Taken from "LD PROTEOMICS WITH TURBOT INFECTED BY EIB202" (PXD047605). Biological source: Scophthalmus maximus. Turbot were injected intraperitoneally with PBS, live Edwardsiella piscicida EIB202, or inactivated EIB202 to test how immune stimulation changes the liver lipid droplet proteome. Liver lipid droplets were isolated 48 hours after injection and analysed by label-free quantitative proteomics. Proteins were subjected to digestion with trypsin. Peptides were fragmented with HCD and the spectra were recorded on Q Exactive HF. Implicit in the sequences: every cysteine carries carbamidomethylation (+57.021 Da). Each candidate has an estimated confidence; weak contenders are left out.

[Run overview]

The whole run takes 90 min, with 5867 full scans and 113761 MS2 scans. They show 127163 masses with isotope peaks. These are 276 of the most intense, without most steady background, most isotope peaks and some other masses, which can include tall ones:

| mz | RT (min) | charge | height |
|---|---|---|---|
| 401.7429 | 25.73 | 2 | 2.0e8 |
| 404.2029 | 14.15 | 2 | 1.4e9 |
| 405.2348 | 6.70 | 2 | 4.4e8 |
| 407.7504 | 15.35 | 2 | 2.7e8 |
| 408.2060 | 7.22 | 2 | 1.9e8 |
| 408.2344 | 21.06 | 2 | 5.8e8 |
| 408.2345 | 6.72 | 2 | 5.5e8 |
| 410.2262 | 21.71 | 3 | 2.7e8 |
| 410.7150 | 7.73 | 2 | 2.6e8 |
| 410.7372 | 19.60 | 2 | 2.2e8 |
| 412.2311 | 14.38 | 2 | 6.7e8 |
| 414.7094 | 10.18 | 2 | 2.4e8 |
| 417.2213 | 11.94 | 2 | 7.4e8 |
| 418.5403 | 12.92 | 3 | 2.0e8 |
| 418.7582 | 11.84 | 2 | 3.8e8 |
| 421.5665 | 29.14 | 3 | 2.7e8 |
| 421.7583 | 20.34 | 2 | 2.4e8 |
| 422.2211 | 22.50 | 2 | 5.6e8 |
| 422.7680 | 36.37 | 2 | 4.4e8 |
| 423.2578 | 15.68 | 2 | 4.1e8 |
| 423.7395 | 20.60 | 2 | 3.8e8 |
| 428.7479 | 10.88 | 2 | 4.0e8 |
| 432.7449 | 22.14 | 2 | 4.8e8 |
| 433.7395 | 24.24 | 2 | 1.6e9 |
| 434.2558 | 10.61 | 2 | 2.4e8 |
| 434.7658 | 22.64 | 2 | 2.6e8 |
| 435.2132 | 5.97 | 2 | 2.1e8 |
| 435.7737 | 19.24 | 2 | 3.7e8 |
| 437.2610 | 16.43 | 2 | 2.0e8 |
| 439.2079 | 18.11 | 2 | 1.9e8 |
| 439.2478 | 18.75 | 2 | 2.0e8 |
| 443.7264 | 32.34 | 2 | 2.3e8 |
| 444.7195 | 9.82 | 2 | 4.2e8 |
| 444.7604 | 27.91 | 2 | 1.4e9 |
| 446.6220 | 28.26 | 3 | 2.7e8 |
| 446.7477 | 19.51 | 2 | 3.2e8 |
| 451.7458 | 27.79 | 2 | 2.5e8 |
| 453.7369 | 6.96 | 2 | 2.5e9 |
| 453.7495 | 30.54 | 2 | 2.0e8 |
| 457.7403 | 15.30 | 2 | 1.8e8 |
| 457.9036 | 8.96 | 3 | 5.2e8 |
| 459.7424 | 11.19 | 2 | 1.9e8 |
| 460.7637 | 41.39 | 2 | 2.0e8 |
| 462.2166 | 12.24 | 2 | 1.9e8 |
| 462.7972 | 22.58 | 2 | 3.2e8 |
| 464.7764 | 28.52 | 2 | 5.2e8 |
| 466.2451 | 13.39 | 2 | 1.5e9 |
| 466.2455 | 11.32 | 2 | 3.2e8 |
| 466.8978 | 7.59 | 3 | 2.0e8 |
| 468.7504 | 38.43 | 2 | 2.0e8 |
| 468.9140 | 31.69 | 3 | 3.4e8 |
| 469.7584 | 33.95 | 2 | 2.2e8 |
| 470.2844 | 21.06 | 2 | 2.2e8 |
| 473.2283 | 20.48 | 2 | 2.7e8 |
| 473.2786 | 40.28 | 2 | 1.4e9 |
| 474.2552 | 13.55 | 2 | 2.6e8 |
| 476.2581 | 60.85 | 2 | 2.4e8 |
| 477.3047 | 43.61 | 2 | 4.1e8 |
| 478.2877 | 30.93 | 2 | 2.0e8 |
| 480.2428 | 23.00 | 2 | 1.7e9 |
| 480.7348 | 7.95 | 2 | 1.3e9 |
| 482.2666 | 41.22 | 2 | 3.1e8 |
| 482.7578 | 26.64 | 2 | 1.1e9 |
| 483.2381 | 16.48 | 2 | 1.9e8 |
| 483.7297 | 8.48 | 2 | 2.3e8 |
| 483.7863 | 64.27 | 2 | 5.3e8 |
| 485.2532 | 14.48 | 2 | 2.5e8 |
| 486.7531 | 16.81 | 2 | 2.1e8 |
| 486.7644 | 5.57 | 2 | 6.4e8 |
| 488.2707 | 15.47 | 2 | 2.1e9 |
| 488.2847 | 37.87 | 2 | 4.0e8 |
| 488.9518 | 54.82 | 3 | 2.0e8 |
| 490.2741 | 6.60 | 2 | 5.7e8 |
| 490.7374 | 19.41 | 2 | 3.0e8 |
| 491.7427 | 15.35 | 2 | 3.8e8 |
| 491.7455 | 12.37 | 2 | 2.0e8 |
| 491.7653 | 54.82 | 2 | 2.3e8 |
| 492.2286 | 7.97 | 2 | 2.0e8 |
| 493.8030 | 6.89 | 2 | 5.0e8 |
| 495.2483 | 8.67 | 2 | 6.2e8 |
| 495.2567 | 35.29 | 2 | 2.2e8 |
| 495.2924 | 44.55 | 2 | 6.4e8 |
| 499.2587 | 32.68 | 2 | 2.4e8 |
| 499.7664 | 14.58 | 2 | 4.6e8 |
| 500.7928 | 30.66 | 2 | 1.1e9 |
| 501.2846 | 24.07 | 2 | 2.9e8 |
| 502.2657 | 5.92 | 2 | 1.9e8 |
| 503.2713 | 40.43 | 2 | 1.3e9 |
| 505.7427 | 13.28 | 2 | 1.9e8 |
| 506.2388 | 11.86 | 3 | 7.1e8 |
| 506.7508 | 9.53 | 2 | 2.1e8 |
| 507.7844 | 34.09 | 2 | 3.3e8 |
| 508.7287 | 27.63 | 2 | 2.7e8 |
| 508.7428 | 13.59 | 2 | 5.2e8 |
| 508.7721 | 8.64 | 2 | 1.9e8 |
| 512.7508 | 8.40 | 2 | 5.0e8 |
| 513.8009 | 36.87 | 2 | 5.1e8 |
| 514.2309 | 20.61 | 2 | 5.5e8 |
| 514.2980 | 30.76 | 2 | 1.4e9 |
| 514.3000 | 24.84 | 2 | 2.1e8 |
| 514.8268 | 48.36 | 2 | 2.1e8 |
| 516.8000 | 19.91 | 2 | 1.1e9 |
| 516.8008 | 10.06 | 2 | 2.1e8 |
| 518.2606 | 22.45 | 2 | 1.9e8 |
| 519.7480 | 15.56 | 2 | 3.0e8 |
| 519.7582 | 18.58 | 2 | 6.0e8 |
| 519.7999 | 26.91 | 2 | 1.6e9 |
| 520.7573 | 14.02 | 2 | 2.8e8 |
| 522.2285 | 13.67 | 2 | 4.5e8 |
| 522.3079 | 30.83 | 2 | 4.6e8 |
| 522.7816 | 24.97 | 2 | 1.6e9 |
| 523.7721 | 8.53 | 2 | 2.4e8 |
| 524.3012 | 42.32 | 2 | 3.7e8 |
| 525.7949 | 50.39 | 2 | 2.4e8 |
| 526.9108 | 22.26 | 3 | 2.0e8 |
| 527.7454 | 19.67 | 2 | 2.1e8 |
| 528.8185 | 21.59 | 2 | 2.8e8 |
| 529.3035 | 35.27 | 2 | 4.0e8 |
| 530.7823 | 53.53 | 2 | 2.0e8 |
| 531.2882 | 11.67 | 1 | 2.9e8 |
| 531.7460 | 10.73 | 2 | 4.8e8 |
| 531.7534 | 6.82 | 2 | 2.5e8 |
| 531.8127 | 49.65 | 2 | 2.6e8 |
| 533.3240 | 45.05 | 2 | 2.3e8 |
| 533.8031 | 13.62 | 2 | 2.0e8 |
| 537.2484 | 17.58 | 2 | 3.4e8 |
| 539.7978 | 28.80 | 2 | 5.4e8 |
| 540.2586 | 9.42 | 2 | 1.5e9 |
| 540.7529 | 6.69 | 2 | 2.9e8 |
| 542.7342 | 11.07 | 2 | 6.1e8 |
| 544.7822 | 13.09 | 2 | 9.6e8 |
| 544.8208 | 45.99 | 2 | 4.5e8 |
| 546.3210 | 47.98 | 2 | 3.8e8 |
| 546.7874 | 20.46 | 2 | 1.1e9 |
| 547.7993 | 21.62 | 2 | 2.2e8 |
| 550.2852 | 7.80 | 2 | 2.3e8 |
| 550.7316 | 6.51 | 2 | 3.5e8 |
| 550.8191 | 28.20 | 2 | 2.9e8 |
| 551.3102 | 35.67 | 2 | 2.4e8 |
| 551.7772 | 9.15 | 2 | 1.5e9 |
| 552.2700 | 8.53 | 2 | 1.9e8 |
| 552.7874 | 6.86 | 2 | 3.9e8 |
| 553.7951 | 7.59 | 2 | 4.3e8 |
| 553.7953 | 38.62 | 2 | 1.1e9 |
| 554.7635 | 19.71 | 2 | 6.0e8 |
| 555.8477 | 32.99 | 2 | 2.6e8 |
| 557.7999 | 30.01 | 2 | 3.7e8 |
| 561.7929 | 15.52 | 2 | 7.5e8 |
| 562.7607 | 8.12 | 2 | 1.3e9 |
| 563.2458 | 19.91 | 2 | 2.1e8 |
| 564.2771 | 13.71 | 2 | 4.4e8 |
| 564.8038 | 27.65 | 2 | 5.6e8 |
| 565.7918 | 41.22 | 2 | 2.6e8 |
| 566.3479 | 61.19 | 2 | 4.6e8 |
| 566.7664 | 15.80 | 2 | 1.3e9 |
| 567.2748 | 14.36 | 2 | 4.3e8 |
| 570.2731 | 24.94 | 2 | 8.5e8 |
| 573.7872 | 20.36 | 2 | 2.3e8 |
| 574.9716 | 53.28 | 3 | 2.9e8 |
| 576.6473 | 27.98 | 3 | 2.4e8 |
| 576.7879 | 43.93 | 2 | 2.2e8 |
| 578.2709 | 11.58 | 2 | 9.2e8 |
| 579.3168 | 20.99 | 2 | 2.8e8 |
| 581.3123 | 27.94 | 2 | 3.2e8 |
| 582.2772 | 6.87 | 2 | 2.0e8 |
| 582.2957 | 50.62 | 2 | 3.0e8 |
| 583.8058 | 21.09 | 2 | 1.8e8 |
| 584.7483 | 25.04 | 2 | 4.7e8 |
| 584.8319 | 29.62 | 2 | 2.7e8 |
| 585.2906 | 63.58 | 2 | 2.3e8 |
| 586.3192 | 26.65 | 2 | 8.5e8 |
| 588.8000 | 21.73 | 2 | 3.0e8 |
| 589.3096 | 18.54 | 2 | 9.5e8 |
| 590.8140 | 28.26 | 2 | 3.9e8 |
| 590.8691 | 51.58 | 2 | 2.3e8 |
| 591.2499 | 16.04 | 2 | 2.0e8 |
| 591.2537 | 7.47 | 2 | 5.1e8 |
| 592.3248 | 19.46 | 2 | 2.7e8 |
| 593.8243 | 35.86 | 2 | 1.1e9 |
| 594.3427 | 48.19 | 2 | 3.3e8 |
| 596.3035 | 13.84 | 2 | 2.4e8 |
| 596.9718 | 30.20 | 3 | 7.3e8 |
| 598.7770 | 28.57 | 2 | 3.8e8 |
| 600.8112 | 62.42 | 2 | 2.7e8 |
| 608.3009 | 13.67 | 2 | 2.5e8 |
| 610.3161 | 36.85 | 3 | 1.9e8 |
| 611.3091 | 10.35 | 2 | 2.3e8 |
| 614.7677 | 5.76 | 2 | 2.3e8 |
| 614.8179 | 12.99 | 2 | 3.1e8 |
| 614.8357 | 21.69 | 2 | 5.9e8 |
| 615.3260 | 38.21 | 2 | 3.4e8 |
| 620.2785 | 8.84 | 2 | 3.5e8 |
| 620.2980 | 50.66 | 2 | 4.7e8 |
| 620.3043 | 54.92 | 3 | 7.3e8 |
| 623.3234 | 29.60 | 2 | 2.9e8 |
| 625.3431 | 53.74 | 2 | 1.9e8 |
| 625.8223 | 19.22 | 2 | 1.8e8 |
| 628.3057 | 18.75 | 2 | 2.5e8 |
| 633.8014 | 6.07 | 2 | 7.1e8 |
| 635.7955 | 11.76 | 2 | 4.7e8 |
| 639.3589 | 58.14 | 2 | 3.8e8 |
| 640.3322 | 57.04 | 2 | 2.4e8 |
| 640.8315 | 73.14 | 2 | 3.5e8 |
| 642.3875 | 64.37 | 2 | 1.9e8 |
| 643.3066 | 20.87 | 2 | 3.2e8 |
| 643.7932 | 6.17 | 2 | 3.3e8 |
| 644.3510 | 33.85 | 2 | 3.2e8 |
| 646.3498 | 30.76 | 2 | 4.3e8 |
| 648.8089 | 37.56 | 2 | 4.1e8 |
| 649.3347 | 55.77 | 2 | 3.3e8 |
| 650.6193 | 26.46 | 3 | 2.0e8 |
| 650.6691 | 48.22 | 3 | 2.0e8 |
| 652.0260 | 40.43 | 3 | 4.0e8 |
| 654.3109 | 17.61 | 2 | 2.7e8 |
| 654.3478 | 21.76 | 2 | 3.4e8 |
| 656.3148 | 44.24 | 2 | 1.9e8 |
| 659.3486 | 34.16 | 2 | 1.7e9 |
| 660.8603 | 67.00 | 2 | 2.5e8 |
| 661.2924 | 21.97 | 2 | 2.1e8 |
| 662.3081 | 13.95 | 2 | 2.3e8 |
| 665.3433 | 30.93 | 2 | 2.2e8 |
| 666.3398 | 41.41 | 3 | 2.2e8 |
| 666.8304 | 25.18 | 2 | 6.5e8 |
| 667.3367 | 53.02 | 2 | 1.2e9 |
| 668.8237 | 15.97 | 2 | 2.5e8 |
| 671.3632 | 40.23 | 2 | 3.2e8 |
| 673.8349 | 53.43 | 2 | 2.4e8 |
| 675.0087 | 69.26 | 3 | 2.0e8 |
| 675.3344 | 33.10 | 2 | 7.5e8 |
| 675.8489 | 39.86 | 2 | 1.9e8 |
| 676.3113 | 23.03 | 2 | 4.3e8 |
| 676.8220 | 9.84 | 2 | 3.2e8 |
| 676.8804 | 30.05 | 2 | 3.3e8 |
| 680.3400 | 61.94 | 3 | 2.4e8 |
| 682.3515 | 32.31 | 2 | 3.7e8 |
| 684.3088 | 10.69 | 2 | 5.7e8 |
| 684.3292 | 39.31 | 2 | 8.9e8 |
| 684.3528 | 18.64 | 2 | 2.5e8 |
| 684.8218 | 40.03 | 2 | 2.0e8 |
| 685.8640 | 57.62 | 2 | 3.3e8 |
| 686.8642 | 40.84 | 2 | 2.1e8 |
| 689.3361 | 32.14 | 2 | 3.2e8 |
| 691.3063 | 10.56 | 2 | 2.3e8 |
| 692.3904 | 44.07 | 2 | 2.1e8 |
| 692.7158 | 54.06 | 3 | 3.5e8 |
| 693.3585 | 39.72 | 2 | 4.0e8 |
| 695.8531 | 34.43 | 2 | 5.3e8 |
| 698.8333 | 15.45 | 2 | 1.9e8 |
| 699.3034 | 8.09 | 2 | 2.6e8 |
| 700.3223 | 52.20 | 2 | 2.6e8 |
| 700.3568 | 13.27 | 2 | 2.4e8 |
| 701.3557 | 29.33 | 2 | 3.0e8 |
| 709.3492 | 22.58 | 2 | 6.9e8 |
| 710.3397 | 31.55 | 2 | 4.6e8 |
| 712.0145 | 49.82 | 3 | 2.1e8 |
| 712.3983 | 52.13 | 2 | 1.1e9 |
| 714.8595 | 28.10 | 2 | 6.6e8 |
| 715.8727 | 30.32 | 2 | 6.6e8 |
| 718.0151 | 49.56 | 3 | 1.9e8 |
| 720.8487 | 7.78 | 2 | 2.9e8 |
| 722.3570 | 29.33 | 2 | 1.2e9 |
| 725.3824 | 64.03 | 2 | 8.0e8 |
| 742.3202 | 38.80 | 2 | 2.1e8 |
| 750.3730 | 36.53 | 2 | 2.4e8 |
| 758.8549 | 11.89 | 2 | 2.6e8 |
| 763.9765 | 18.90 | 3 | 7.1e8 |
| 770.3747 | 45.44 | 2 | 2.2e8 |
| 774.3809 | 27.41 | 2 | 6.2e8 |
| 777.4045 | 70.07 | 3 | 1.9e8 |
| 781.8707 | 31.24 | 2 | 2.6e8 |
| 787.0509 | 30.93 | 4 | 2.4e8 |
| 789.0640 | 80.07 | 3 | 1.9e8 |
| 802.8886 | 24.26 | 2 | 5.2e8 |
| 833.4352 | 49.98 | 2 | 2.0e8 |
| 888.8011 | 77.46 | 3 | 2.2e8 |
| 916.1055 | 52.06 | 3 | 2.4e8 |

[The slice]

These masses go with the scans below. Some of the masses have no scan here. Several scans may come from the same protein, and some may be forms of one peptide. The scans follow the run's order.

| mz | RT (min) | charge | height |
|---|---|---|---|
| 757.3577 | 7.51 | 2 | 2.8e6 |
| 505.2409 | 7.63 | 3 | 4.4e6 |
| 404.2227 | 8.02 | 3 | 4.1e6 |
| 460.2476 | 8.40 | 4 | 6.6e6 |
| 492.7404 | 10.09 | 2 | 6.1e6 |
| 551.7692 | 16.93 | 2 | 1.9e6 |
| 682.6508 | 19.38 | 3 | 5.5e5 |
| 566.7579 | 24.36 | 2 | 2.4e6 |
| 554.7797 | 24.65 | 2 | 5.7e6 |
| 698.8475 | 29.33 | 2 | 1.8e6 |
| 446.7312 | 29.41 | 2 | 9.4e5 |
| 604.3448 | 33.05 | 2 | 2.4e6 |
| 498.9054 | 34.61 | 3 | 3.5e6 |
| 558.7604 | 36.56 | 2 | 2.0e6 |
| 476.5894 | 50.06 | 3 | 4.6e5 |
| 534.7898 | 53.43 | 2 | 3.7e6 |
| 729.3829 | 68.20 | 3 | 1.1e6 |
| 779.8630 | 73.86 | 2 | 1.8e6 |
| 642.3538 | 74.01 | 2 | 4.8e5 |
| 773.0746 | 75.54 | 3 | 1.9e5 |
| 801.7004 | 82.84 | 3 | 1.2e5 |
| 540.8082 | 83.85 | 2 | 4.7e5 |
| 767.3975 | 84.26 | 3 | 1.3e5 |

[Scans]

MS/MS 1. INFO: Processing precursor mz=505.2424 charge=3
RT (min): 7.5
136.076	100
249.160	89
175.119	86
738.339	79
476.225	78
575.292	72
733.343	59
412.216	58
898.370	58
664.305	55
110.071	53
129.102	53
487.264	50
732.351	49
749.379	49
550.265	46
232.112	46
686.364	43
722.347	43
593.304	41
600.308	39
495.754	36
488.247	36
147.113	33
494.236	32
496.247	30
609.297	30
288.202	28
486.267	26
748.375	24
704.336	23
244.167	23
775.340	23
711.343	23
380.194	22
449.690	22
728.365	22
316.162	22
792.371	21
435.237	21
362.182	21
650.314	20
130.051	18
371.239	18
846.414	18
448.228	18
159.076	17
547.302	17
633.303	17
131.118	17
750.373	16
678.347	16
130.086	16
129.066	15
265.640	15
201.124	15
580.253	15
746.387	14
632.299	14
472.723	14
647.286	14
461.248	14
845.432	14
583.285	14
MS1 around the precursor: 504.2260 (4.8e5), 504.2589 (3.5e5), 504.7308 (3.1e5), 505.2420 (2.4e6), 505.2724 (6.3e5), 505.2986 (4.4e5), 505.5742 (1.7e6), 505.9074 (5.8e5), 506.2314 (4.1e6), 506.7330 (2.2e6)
Fragment matches: 110.071 (imm H) | 175.119 (y1) | 288.202 (y2) | 362.182 (b3-18) | 371.239 (y3-64) | 380.194 (b3) | 435.237 (y3) | 476.225 (b4-18) | 486.267 (y4-64) | 494.236 (b4) | 550.265 (y4) | 575.292 (b5-18) | 593.304 (b5) | 600.308 (y5-64) | 647.286 (y5-17) | 664.305 (y5) | 704.336 (b6-18) | 722.347 (b6) | 728.365 (y6-64) | 775.340 (y6-17) | 792.371 (y6)
Sequence: EIHNVEQNDM[+15.9949]LR 99%

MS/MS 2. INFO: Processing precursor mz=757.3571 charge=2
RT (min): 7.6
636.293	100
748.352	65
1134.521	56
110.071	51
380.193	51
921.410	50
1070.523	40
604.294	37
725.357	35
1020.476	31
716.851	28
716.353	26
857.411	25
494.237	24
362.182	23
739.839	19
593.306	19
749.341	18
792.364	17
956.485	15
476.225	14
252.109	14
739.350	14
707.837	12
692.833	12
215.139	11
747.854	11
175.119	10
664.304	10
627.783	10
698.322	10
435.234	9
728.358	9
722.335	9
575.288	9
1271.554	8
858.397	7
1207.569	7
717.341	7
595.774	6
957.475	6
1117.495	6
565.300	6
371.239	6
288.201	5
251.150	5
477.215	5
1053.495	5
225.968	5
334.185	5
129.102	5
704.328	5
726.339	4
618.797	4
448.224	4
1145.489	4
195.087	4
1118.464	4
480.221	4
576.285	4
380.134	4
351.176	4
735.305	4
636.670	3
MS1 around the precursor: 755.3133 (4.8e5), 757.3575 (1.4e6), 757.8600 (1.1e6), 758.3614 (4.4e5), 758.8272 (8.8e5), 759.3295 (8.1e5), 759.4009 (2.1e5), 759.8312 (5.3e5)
The same neutral mass as scan 1, in a different charge state and at about the same time. The peaks in common include that scan's b3, b4, b5, y1, y2, y3, y5 and y6.
Fragment matches: 110.071 (imm H) | 175.119 (y1) | 215.139 (a2) | 251.150 (internal IH) | 252.109 (internal HN) | 288.201 (y2) | 351.176 (internal HNV) | 362.182 (b3-18) | 371.239 (y3-64) | 380.193 (b3) | 435.234 (y3) | 476.225 (b4-18) | 477.215 (b4-17) | 480.221 (internal HNVE) | 494.237 (b4) | 575.288 (b5-18) | 576.285 (b5-17) | 593.306 (b5) | 604.294 (y10-64(2+)) | 627.783 (y10-17(2+)) | 636.293 (y10(2+)) | 664.304 (y5) | 692.833 (y11(2+)) | 704.328 (b6-18) | 725.357 (parent-64(2+)) | 748.352 (parent-18(2+)) | 792.364 (y6) | 857.411 (y7-64) | 921.410 (y7) | 1020.476 (y8) | 1070.523 (y9-64) | 1117.495 (y9-17) | 1134.521 (y9)
Sequence: EIHNVEQNDM[+15.9949]LR 99%

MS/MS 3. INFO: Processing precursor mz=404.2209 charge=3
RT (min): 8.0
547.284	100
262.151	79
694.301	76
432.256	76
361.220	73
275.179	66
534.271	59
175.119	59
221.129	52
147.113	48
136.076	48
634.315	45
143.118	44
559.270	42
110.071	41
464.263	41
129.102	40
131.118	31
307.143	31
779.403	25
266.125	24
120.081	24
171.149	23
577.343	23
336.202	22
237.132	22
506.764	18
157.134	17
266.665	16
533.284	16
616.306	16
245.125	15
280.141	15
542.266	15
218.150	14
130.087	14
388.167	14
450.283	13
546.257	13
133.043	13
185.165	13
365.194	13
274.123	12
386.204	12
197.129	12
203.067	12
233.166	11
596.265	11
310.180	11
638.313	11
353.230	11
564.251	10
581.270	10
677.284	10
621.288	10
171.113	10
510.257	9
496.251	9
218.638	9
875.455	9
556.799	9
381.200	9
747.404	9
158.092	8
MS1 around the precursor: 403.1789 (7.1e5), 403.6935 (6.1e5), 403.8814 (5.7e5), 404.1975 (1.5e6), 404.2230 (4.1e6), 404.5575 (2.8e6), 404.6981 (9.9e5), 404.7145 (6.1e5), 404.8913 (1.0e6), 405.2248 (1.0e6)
Fragment matches: 110.071 (imm H) | 143.118 (internal AV-28) | 158.092 (y1-17) | 171.113 (internal AV) | 171.149 (a2) | 175.119 (y1) | 203.067 (internal SD) | 237.132 (internal VH) | 245.125 (y2-17) | 262.151 (y2) | 266.125 (internal HQ) | 336.202 (b3) | 361.220 (y3) | 365.194 (y7-18(2+)) | 381.200 (b7-18(2+)) | 432.256 (y4) | 464.263 (b4) | 506.764 (y9(2+)) | 510.257 (b10-17(2+)) | 547.284 (y5) | 577.343 (b5) | 616.306 (y6-18) | 634.315 (y6) | 747.404 (y7) | 779.403 (b7) | 875.455 (y8)
Sequence: VVHQISDAVSR 90%

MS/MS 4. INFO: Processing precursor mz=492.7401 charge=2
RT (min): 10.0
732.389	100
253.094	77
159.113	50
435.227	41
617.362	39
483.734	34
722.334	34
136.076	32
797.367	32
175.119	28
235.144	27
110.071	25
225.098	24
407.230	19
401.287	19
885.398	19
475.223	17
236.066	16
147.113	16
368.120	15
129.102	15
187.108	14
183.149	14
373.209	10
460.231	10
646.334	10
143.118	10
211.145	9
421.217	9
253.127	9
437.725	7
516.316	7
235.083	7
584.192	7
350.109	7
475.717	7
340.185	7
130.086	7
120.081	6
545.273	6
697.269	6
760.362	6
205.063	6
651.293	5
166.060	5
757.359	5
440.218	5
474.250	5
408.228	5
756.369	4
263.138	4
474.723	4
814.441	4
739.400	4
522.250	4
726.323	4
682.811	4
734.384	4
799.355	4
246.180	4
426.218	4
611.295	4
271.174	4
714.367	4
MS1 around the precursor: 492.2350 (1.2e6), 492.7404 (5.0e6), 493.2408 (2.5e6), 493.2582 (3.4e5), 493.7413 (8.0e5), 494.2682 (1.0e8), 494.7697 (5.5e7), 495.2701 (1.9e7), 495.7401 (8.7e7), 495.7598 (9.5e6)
Fragment matches: 110.071 (imm H) | 175.119 (y1) | 225.098 (a2) | 253.094 (b2) | 271.174 (y2-17) | 350.109 (b3-18) | 368.120 (b3) | 401.287 (y3) | 426.218 (y7-18(2+)) | 435.227 (y7(2+)) | 483.734 (parent-18(2+)) | 516.316 (y4) | 584.192 (b5) | 617.362 (y5) | 732.389 (y6)
Sequence: DHDTDLIR 99%

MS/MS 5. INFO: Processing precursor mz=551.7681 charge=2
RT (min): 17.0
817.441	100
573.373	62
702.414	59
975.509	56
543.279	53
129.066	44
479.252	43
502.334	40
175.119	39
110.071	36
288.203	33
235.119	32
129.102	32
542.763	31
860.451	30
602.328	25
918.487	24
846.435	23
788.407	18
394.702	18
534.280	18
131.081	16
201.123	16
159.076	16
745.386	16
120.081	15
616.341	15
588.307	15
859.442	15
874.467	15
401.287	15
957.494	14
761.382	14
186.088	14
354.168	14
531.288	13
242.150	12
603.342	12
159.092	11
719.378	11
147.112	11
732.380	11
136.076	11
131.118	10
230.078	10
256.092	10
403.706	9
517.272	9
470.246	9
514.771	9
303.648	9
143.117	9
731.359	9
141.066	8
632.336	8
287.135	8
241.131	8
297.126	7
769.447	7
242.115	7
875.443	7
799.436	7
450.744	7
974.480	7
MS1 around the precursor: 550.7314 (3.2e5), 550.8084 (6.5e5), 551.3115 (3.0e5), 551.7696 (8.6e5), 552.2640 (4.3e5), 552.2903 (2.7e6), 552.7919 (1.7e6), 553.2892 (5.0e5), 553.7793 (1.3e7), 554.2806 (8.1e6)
Fragment matches: 159.092 (imm W) | 175.119 (y1) | 287.135 (a3) | 394.702 (y6(2+)) | 531.288 (y4) | 542.763 (parent-18(2+)) | 602.328 (y5) | 788.407 (y6) | 859.442 (y7) | 974.480 (y8)
Sequence: QDAWAEVQR 90%
Another precursor seems to contribute: GAGTDEATLIR (2+), giving 129.066 (b2) | 186.088 (b3) | 288.203 (y2) | 401.287 (y3) | 502.334 (y4) | 573.373 (y5) | 702.414 (y6) | 817.441 (y7) | 918.487 (y8) | 975.509 (y9)

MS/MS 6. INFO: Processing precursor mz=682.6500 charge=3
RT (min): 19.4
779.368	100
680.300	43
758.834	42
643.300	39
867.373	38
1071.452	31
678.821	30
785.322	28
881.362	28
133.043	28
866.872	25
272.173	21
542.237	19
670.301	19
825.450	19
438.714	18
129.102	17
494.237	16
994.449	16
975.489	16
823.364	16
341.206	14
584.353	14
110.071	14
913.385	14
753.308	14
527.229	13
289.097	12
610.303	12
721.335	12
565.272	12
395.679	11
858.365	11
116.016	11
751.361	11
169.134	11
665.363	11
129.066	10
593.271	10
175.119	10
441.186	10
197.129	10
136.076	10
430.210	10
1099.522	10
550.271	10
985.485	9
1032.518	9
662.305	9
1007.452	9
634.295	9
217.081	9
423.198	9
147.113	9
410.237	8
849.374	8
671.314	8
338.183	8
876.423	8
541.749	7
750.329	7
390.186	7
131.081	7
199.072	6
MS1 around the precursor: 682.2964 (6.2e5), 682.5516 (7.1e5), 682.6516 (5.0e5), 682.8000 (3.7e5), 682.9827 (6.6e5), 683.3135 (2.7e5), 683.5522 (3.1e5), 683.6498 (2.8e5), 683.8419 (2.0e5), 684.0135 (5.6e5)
Fragment matches: 110.071 (imm H) | 136.076 (imm Y) | 175.119 (y1) | 338.183 (y2) | 390.186 (b8(2+)) | 423.198 (b4) | 438.714 (b9(2+)) | 494.237 (b5) | 527.229 (y9-18(2+)) | 542.237 (y4) | 565.272 (b6) | 634.295 (y11(2+)) | 670.301 (y5) | 680.300 (b7) | 779.368 (b8) | 785.322 (y6) | 876.423 (b9) | 913.385 (y7) | 975.489 (b10) | 1007.452 (y9-64) | 1032.518 (b11) | 1071.452 (y9)
Sequence: DAVHAADVPVGTQDQGM[+15.9949]YR 99%
Another precursor seems to contribute: KWDYCQISECAGENCGSPPSKPR (4+), giving 272.173 (y2) | 430.210 (b3) | 584.353 (y5) | 593.271 (b4) | 753.308 (b5) | 881.362 (b6) | 985.485 (y9) | 994.449 (b7)

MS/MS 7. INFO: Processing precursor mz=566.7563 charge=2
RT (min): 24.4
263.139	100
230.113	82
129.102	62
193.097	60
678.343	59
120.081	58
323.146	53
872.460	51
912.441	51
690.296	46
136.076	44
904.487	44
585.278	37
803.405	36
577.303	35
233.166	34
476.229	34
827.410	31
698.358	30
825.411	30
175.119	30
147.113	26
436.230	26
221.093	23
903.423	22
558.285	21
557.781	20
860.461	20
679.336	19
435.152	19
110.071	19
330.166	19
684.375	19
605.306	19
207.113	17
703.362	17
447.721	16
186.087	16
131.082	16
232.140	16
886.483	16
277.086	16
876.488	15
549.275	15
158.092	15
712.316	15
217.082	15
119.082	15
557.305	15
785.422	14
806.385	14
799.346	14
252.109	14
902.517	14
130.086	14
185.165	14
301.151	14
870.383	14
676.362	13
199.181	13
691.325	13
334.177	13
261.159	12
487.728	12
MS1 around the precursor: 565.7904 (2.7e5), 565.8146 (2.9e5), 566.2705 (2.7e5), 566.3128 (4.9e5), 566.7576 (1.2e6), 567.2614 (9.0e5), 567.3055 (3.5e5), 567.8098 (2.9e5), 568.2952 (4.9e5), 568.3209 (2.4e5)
Fragment matches: 110.071 (imm H) | 120.081 (imm F) | 131.082 (a2) | 252.109 (internal GGH) | 263.139 (y2) | 323.146 (internal GGHA) | 334.177 (y3) | 435.152 (b4) | 487.728 (y9(2+)) | 585.278 (y6) | 698.358 (y7) | 799.346 (b8) | 806.385 (b9-64) | 827.410 (y8) | 870.383 (b9)
Sequence: ASM[+15.9949]ELGGHAPF 99%

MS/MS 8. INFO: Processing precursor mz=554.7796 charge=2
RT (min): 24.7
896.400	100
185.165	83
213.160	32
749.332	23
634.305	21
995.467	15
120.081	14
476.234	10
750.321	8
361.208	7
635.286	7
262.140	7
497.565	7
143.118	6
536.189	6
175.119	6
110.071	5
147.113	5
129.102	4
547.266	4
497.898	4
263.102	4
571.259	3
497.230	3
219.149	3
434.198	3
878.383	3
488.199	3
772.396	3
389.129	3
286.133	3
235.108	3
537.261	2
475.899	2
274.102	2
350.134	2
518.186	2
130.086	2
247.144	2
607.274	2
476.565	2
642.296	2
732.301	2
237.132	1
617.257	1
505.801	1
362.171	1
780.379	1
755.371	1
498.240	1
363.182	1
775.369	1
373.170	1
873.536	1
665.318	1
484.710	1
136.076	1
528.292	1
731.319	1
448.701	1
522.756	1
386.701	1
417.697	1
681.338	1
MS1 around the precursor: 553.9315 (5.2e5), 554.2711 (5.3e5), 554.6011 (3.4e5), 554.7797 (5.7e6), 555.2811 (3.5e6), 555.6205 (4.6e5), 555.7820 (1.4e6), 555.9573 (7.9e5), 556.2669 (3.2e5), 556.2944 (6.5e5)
Fragment matches: 120.081 (imm F) | 129.102 (y1-18) | 130.086 (y1-17) | 147.113 (y1) | 185.165 (a2) | 213.160 (b2) | 219.149 (internal VF-28) | 235.108 (internal FD-28) | 247.144 (internal VF) | 262.140 (y2) | 263.102 (internal FD) | 274.102 (internal DSA) | 350.134 (internal FDS) | 361.208 (y3) | 362.171 (internal VFD) | 373.170 (internal SADV) | 389.129 (internal DSAD) | 448.701 (y8(2+)) | 476.234 (y4) | 498.240 (y9(2+)) | 634.305 (y6) | 731.319 (y7-18) | 732.301 (y7-17) | 749.332 (y7) | 878.383 (y8-18) | 896.400 (y8) | 995.467 (y9)
Sequence: IVFDSADVDK 99%

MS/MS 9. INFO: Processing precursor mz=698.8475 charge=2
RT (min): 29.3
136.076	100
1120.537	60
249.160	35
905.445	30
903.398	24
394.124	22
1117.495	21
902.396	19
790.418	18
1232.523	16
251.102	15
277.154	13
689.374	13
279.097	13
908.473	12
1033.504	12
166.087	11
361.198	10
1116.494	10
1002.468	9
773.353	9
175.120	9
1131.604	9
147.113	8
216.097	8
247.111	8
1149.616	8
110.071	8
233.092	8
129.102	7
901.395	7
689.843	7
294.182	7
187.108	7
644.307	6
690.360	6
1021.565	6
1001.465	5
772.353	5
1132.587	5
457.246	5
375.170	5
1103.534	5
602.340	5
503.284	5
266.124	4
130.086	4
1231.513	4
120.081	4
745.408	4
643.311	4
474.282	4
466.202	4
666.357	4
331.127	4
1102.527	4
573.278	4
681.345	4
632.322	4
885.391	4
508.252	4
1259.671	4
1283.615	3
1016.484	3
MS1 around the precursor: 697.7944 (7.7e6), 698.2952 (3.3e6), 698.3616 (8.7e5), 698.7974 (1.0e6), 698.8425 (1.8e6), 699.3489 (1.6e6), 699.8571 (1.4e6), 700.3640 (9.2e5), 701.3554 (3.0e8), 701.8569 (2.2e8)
Fragment matches: 136.076 (imm Y) | 175.120 (y1) | 216.097 (internal SQ) | 233.092 (internal YS-18) | 249.160 (a2) | 251.102 (internal YS) | 277.154 (b2) | 331.127 (internal SQD) | 361.198 (y2) | 474.282 (y3) | 508.252 (y8-18(2+)) | 602.340 (y4) | 689.374 (y5) | 689.843 (parent-18(2+)) | 790.418 (y6) | 905.445 (y7) | 1016.484 (y8-17) | 1033.504 (y8) | 1102.527 (y9-18) | 1103.534 (y9-18 iso1) | 1120.537 (y9)
Sequence: LYSQDTSQIWR 99%

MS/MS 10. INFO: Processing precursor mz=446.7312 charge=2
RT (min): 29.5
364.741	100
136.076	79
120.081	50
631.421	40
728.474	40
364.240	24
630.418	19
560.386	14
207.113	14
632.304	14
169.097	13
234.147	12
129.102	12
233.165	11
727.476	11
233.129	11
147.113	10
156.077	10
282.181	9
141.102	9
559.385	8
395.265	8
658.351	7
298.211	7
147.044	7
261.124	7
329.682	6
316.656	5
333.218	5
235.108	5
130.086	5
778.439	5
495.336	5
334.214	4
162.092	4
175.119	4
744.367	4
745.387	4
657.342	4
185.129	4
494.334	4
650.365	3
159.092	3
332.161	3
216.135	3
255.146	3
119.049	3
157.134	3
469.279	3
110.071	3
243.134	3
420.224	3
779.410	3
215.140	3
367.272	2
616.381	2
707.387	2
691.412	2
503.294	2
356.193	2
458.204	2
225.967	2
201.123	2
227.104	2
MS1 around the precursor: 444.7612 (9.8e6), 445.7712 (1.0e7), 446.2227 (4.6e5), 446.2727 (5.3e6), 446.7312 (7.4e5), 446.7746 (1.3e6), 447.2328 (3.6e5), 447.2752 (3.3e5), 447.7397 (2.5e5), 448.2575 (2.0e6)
Fragment matches: 120.081 (imm F) | 129.102 (y1-18) | 130.086 (y1-17) | 147.113 (y1) | 159.092 (imm W) | 207.113 (a2) | 235.108 (b2) | 329.682 (y5(2+)) | 332.161 (b3) | 658.351 (y5) | 745.387 (y6)
Sequence: FSPEVWK 25%; FIPDSWK 5%; SFPWEVK 5%

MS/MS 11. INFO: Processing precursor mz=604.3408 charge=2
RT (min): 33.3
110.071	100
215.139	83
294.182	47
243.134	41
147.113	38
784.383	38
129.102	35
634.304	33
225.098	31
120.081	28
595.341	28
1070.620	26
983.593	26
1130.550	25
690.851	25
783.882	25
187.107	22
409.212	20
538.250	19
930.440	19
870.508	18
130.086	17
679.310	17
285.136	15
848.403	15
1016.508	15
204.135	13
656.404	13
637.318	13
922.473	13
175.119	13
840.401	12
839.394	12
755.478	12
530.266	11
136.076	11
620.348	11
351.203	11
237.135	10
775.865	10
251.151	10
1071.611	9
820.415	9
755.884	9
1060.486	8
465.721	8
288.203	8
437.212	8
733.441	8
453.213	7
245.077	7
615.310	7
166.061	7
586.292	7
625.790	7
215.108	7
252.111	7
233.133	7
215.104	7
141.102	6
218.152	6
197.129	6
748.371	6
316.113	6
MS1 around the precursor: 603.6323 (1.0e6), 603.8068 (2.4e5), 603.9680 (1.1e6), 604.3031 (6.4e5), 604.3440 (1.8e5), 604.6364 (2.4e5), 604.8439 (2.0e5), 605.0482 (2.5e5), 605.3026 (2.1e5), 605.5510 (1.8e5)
Fragment matches: 110.071 (imm H) | 175.119 (y1) | 225.098 (b2) | 288.203 (y2) | 453.213 (b4) | 595.341 (parent-18(2+)) | 656.404 (y6) | 755.478 (y7) | 870.508 (y8) | 983.593 (y9) | 1070.620 (y10)
Sequence: HSLDVSAPLLR 99%

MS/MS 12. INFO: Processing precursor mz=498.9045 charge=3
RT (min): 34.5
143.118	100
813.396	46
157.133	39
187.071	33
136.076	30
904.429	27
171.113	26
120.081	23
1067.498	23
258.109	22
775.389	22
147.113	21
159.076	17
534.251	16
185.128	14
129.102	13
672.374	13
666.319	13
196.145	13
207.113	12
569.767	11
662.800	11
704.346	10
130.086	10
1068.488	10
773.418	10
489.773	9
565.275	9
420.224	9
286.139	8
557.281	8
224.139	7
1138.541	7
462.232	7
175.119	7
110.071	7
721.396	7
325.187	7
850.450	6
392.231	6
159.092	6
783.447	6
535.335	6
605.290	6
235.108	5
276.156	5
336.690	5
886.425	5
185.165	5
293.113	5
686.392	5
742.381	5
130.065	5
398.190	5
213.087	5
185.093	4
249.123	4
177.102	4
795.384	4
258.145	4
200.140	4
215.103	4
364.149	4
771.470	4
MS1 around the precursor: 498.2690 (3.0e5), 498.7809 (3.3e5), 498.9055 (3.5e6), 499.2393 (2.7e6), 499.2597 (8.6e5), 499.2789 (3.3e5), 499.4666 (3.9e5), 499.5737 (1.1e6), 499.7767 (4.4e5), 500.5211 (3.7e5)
Fragment matches: 110.071 (imm H) | 120.081 (imm F) | 129.102 (y1-18) | 130.086 (y1-17) | 136.076 (imm Y) | 143.118 (a2) | 147.113 (y1) | 159.076 (internal DA-28) | 159.092 (imm W) | 171.113 (b2) | 187.071 (internal DA) | 207.113 (internal AY-28) | 215.103 (internal VD) | 235.108 (internal AY) | 258.109 (internal DAA) | 258.145 (a3) | 286.139 (b3) | 293.113 (internal YE) | 364.149 (internal AYE) | 420.224 (y3) | 534.251 (y8(2+)) | 557.281 (y4) | 569.767 (y9(2+)) | 605.290 (y10(2+)) | 662.800 (y11(2+)) | 704.346 (y5) | 775.389 (y6) | 886.425 (y7-18) | 904.429 (y7) | 1067.498 (y8) | 1138.541 (y9)
Sequence: AVDAAYEAFHSWK 99%

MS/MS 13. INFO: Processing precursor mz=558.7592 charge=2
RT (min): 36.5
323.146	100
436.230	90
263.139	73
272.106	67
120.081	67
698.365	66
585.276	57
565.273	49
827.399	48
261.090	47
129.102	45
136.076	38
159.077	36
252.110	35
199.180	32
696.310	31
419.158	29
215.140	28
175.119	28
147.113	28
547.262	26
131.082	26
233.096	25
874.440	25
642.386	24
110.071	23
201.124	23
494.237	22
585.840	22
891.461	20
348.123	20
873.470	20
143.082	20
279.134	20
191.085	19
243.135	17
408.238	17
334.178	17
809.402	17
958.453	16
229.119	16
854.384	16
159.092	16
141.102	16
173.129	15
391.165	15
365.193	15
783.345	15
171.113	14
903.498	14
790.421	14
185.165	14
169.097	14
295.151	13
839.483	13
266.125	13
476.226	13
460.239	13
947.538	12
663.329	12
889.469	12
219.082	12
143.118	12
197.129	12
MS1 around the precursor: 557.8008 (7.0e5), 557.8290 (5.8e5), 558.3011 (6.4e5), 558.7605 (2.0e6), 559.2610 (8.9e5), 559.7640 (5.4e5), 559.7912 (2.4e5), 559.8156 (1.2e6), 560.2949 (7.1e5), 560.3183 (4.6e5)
Relative to scan 7, the neutral mass is about 15.99 Da lighter. Recurring here: scan 7's y2, y3, y6, y7 and y8. Moved by the same mass: scan 7's b4 to 419.158, b8 to 783.345, b9 to 854.384.
Fragment matches: 110.071 (imm H) | 120.081 (imm F) | 131.082 (a2) | 159.077 (b2) | 252.110 (internal GGH) | 263.139 (y2) | 266.125 (internal GHA) | 272.106 (b3-18) | 323.146 (internal GGHA) | 334.178 (y3) | 348.123 (internal SME) | 365.193 (internal LGGH) | 391.165 (a4) | 419.158 (b4) | 476.226 (b10(2+)) | 585.276 (y6) | 698.365 (y7) | 783.345 (b8) | 809.402 (y8-18) | 827.399 (y8) | 854.384 (b9) | 958.453 (y9)
Sequence: ASMELGGHAPF 99%

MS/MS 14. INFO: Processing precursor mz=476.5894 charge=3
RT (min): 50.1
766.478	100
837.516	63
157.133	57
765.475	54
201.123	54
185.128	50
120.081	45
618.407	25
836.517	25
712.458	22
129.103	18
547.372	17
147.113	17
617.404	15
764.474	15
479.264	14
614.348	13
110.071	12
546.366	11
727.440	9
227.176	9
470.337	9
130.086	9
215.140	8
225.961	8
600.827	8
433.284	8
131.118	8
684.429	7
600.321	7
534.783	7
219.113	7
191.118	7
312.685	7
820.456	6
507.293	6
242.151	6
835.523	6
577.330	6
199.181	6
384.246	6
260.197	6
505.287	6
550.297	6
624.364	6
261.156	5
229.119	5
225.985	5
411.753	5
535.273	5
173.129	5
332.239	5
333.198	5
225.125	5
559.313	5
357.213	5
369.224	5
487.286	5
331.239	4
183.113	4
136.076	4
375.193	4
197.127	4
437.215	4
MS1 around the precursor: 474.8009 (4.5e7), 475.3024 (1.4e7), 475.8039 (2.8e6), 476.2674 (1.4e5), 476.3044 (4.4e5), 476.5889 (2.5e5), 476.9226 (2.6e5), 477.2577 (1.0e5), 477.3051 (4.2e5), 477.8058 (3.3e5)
Fragment matches: 110.071 (imm H) | 120.081 (imm F) | 129.103 (y1-18) | 130.086 (y1-17) | 147.113 (y1) | 201.123 (a2) | 229.119 (b2) | 261.156 (y2) | 437.215 (internal IEHG) | 479.264 (y8(2+)) | 534.783 (y9-18(2+)) | 535.273 (y9-17(2+)) | 600.321 (y10(2+)) | 600.827 (y10(2+) iso1) | 820.456 (y7)
Sequence: DIIEHGIELFNK 90%

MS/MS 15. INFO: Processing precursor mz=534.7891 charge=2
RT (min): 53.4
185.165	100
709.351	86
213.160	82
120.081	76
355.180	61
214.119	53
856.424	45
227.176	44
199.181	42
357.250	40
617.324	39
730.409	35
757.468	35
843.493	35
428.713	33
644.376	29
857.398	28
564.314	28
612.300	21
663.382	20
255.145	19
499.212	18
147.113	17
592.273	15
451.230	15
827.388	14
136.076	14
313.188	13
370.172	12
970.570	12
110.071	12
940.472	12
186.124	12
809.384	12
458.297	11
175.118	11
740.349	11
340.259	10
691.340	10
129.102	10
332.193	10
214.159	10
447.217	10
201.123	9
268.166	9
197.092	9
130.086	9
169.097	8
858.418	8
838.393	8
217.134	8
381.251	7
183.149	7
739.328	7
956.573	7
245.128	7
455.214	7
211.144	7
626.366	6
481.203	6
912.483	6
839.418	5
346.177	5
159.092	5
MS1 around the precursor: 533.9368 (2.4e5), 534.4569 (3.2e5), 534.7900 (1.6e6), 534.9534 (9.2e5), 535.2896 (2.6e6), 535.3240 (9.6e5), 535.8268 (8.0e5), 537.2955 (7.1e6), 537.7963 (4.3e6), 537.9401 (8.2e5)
Fragment matches: 110.071 (imm H) | 120.081 (imm F) | 183.149 (internal PI-28) | 185.165 (a2) | 211.144 (internal PI) | 213.160 (b2) | 217.134 (internal FP-28) | 245.128 (internal FP) | 255.145 (y2) | 346.177 (y6-18(2+)) | 355.180 (y6(2+)) | 370.172 (y3) | 428.713 (y7(2+)) | 455.214 (internal PIED) | 481.203 (y4-18) | 499.212 (y4) | 592.273 (internal PIEDH) | 612.300 (y5) | 691.340 (y6-18) | 709.351 (y6) | 856.424 (y7)
Sequence: LVFPIEDHV 99%
Another precursor seems to contribute: VNVLWTPLK (2+), giving 147.113 (y1) | 214.119 (b2) | 313.188 (b3) | 357.250 (y3) | 458.297 (y4) | 644.376 (y5) | 970.570 (y8)

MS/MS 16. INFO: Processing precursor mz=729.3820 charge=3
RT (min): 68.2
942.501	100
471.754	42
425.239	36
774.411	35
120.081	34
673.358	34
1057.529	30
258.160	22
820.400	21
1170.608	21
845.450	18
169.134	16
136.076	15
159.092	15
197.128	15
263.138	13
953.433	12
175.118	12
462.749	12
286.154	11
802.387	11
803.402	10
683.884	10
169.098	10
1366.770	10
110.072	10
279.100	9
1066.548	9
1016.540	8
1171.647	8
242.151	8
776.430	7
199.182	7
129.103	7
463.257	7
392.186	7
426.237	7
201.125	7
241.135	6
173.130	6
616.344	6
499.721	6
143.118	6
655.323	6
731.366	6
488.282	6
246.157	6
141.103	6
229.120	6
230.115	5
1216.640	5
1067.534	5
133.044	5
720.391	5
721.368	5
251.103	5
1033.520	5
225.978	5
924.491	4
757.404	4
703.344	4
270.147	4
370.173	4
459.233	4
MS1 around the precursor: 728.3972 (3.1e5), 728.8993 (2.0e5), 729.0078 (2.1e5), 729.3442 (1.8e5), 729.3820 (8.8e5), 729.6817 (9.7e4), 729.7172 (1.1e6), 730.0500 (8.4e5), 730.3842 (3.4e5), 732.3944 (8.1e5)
Fragment matches: 120.081 (imm F) | 141.103 (internal PA-28) | 159.092 (imm W) | 169.098 (internal PA) | 169.134 (internal PV-28) | 175.118 (y1) | 197.128 (internal PV) | 201.125 (internal LD-28) | 229.120 (internal LD) | 230.115 (internal SAA) | 246.157 (y2) | 258.160 (a2) | 270.147 (internal PAT) | 286.154 (b2) | 425.239 (internal PVLD) | 462.749 (y9-18(2+)) | 471.754 (y9(2+)) | 488.282 (y4) | 616.344 (y5) | 655.323 (b7-18) | 673.358 (y6) | 757.404 (y14(2+)) | 774.411 (y7) | 802.387 (b8-18) | 820.400 (b8) | 845.450 (y8) | 924.491 (y9-18) | 942.501 (y9) | 1057.529 (y10) | 1170.608 (y11)
Sequence: WVSAASAFPVLDPATGQEIAR 99%

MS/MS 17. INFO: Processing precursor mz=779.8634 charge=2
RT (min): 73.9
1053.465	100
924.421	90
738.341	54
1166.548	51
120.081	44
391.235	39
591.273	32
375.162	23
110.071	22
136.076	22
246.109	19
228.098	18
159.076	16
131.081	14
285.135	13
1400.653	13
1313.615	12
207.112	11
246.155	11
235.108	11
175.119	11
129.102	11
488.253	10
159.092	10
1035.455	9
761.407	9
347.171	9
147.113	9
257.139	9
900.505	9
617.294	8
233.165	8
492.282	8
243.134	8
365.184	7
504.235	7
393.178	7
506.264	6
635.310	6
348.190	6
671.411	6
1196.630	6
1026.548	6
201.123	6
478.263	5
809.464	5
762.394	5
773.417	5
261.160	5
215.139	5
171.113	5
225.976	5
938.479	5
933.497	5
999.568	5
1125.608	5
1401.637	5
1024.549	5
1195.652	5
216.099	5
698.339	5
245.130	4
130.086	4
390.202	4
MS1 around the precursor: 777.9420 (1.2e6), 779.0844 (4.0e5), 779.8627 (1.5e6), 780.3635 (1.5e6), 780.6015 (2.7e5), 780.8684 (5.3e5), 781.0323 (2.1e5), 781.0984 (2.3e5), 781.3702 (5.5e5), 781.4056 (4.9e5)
Fragment matches: 120.081 (imm F) | 131.081 (a2) | 159.076 (b2) | 159.092 (imm W) | 175.119 (y1) | 207.112 (internal SF-28) | 215.139 (internal LE-28) | 228.098 (b3-18) | 233.165 (internal FL-28) | 235.108 (internal SF) | 243.134 (internal LE) | 246.109 (b3) | 246.155 (y2) | 261.160 (internal FL) | 348.190 (internal SFL) | 365.184 (a4) | 390.202 (internal FLE) | 393.178 (b4) | 478.263 (a5) | 488.253 (b5-18) | 506.264 (b5) | 591.273 (y5) | 617.294 (b6-18) | 635.310 (b6) | 738.341 (y6) | 924.421 (y7) | 1035.455 (y8-18) | 1053.465 (y8) | 1166.548 (y9) | 1313.615 (y10) | 1400.653 (y11)
Sequence: SASFLEWFSEEAR 99%

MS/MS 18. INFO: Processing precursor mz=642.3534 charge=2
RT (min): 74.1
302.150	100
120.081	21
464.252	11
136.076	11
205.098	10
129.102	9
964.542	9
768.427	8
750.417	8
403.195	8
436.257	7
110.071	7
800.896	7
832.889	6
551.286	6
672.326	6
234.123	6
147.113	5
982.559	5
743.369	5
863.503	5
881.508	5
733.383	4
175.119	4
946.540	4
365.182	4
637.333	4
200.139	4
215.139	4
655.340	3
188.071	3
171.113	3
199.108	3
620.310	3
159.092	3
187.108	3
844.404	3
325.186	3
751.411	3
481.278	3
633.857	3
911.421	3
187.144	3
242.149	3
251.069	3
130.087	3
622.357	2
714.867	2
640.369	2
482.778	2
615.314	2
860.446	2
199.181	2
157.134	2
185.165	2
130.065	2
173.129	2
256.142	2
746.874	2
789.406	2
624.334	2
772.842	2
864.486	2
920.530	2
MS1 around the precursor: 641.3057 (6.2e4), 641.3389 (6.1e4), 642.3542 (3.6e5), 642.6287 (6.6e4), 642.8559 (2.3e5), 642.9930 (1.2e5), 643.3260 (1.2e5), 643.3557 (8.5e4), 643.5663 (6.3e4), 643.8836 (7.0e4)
Fragment matches: 159.092 (imm W) | 171.113 (internal TP-28) | 187.108 (internal VS) | 187.144 (internal IT-28) | 199.108 (internal TP) | 205.098 (y1) | 215.139 (internal IT) | 302.150 (y2) | 325.186 (b3) | 365.182 (b4-17) | 403.195 (y3) | 464.252 (b5-17) | 481.278 (b5) | 551.286 (b6-17) | 637.333 (b7-18) | 655.340 (b7) | 750.417 (b8-18) | 768.427 (b8) | 863.503 (b9-18) | 864.486 (b9-17) | 881.508 (b9) | 964.542 (b10-18) | 982.559 (b10)
Sequence: QPVGVSSIITPW 99%

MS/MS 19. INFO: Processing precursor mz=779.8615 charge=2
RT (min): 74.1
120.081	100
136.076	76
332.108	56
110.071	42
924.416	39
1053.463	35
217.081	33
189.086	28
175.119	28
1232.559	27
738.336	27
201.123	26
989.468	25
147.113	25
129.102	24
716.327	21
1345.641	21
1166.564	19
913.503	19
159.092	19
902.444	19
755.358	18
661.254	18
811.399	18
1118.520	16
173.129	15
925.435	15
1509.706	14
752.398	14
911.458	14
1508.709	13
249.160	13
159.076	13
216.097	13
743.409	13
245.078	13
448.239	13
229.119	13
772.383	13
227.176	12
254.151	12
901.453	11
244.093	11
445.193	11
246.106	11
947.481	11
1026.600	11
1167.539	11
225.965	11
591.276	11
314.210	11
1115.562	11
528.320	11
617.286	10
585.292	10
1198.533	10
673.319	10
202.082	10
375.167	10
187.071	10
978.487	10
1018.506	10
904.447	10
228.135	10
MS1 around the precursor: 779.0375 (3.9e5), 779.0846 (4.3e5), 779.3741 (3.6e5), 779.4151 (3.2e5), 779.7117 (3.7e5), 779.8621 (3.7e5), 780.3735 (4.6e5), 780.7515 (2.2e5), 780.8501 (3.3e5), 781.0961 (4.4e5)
Same precursor as scan 17 and at about the same time. Shared peaks include scan 17's b2, b3, y1, y5, y6, y7, y8 and y9.
Fragment matches: 120.081 (imm F) | 159.076 (b2) | 159.092 (imm W) | 175.119 (y1) | 246.106 (b3) | 375.167 (b4-18) | 591.276 (y5) | 617.286 (b6-18) | 738.336 (y6) | 924.416 (y7) | 1053.463 (y8) | 1166.564 (y9)
Sequence: SASFLEWFSEEAR 99%

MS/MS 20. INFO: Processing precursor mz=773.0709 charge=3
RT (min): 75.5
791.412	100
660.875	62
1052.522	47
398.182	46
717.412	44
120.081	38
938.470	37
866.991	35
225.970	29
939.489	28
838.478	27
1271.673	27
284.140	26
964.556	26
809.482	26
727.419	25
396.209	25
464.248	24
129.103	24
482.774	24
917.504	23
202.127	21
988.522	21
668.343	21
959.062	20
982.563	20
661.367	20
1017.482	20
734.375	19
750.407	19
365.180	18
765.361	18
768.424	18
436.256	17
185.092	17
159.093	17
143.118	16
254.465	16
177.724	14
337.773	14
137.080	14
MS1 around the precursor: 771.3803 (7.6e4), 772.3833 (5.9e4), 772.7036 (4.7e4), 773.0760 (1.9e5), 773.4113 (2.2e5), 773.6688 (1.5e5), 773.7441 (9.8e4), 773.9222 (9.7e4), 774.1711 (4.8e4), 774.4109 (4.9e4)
Fragment matches: 120.081 (imm F) | 159.093 (imm W) | 365.180 (b4-17) | 396.209 (y7(2+)) | 398.182 (internal PWN) | 464.248 (b5-17) | 750.407 (b8-18) | 768.424 (b8) | 791.412 (y7) | 938.470 (y8) | 964.556 (b10-18) | 982.563 (b10) | 988.522 (y9-64) | 1052.522 (y9)
Sequence: QPVGVSSIITPWNFPSAM[+15.9949]ITR 90%

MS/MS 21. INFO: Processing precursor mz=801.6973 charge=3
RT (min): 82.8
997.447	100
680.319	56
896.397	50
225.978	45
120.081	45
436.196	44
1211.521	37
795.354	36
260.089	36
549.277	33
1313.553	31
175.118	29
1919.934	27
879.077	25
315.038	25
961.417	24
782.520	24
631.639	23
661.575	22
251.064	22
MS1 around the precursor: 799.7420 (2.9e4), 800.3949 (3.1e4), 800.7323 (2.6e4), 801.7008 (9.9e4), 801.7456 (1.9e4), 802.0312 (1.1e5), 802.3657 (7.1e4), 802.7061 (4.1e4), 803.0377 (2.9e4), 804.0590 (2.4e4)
Fragment matches: 120.081 (imm F) | 175.118 (y1) | 260.089 (b3) | 436.196 (y3) | 549.277 (y4) | 680.319 (y5) | 795.354 (y6) | 896.397 (y7) | 997.447 (y8) | 1211.521 (y10)
Sequence: DGSFMEPTLLTDVTTDMLCTR 90%

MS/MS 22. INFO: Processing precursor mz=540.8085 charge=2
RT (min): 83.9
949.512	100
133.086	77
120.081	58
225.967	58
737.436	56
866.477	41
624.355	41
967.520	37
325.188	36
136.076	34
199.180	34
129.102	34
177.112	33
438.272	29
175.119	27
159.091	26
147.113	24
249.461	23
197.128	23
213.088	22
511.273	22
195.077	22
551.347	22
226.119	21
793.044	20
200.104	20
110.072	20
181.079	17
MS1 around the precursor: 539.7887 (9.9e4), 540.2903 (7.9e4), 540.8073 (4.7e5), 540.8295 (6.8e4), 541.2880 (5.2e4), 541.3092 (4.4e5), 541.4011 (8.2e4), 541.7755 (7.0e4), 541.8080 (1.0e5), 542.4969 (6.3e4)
Fragment matches: no assignments
Sequence: unassigned

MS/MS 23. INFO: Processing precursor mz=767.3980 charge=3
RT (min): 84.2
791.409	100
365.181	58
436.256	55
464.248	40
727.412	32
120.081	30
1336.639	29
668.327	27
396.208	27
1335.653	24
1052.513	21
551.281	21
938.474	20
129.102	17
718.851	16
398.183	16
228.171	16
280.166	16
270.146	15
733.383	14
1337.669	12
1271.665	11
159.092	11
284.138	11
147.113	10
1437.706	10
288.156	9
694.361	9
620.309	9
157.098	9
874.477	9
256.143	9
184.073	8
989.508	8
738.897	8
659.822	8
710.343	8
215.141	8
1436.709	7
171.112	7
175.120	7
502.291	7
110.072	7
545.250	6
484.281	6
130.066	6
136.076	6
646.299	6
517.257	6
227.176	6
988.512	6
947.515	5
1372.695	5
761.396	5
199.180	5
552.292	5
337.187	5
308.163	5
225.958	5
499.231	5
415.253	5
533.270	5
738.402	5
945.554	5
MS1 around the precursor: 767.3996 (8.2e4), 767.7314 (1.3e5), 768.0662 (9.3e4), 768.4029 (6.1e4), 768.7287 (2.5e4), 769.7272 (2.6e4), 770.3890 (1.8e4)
Relative to scan 20, this peptide measures about 17.02 Da lighter. Shared peaks include scan 20's y7, y7(2+), y8 and y9.
Fragment matches: 120.081 (imm F) | 129.102 (internal VG-28) | 157.098 (internal VG) | 159.092 (imm W) | 175.120 (y1) | 199.180 (internal II-28) | 215.141 (internal IT) | 227.176 (internal II) | 256.143 (internal PW-28) | 270.146 (internal SSI-18) | 280.166 (a3) | 284.138 (internal PW) | 288.156 (internal SSI) | 308.163 (b3) | 337.187 (a4) | 365.181 (b4) | 396.208 (y7(2+)) | 398.183 (internal PWN) | 415.253 (internal SIIT) | 436.256 (a5) | 464.248 (b5) | 499.231 (internal TPWN) | 533.270 (b6-18) | 545.250 (internal PWNF) | 551.281 (b6) | 620.309 (b7-18) | 659.822 (y11-17(2+)) | 668.327 (y11(2+)) | 694.361 (y6) | 710.343 (y12-17(2+)) | 718.851 (y12(2+)) | 727.412 (y7-64) | 733.383 (b8-18) | 761.396 (parent-18(3+)) | 791.409 (y7) | 874.477 (y8-64) | 938.474 (y8) | 947.515 (b10-18) | 988.512 (y18-17(2+)) | 1052.513 (y9) | 1335.653 (y11) | 1372.695 (y12-64) | 1436.709 (y12) | 1437.706 (y12 iso1)
Sequence: [-17.0265]-QPVGVSSIITPWNFPSAM[+15.9949]ITR 99%

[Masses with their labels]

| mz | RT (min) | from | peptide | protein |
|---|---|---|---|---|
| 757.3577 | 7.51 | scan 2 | EIHNVEQNDM[+15.9949]LR | Sodium/hydrogen exchanger (A0A2U9C947) |
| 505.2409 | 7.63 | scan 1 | EIHNVEQNDM[+15.9949]LR | Sodium/hydrogen exchanger (A0A2U9C947) |
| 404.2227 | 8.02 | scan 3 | VVHQISDAVSR | Succinate-semialdehyde dehydrogenase (A0A8D3CHA8) |
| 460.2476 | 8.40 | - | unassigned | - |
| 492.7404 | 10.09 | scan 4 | DHDTDLIR | Sodium/hydrogen exchanger (A0A2U9C947) |
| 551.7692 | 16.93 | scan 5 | QDAWAEVQR | ARFGEF1 |
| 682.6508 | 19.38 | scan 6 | DAVHAADVPVGTQDQGM[+15.9949]YR | ARFGEF1 |
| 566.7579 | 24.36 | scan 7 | ASM[+15.9949]ELGGHAPF | Succinate-semialdehyde dehydrogenase (A0A8D3CHA8) |
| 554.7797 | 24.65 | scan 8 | IVFDSADVDK | Succinate-semialdehyde dehydrogenase (A0A8D3CHA8) |
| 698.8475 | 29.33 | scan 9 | LYSQDTSQIWR | Succinate-semialdehyde dehydrogenase (A0A8D3CHA8) |
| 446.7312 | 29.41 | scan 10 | FSPEVWK (only a guess) | a variant or close relative of ARFGEF1, if the peptide is right |
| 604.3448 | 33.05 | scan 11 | HSLDVSAPLLR | Succinate-semialdehyde dehydrogenase (A0A8D3CHA8) |
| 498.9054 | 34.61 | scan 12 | AVDAAYEAFHSWK | Succinate-semialdehyde dehydrogenase (A0A8D3CHA8) |
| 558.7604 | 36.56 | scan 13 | ASMELGGHAPF | Succinate-semialdehyde dehydrogenase (A0A8D3CHA8) |
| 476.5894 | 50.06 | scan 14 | DIIEHGIELFNK | a variant or close relative of ARFGEF1 |
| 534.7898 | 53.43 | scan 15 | LVFPIEDHV | Sodium/hydrogen exchanger (A0A2U9C947) |
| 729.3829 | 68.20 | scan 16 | WVSAASAFPVLDPATGQEIAR | Succinate-semialdehyde dehydrogenase (A0A8D3CHA8) |
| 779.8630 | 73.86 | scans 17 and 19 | SASFLEWFSEEAR | Succinate-semialdehyde dehydrogenase (A0A8D3CHA8) |
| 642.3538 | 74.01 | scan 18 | QPVGVSSIITPW | Succinate-semialdehyde dehydrogenase (A0A8D3CHA8) |
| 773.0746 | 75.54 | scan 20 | QPVGVSSIITPWNFPSAM[+15.9949]ITR | Succinate-semialdehyde dehydrogenase (A0A8D3CHA8) |
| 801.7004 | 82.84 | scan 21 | DGSFMEPTLLTDVTTDMLCTR | Succinate-semialdehyde dehydrogenase (A0A8D3CHA8) |
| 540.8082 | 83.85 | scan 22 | unassigned | - |
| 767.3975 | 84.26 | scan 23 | [-17.0265]-QPVGVSSIITPWNFPSAM[+15.9949]ITR | Succinate-semialdehyde dehydrogenase (A0A8D3CHA8) |

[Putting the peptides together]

- Scans 1, 2, 4 and 15: 3 peptides of Sodium/hydrogen exchanger (SMAX5B_007905, A0A2U9C947). These scans cover residues 158-169, 628-635 and 700-708 of its 708 residues.
- Scans 3, 7, 8, 9, 11, 12, 13, 16, 17, 18, 19, 20, 21 and 23: 11 peptides of Succinate-semialdehyde dehydrogenase (A0A8D3CHA8). These scans cover residues 28-38, 47-67, 79-91, 138-150, 171-191, 282-302, 371-381, 393-413 and 447-457 of its 514 residues.
- Scans 5, 6 and 14: 3 peptides of ARF guanine nucleotide exchange factor 1 (ARFGEF1, A0A8D3DM32) or of its close relatives. Scan 10 may belong here too.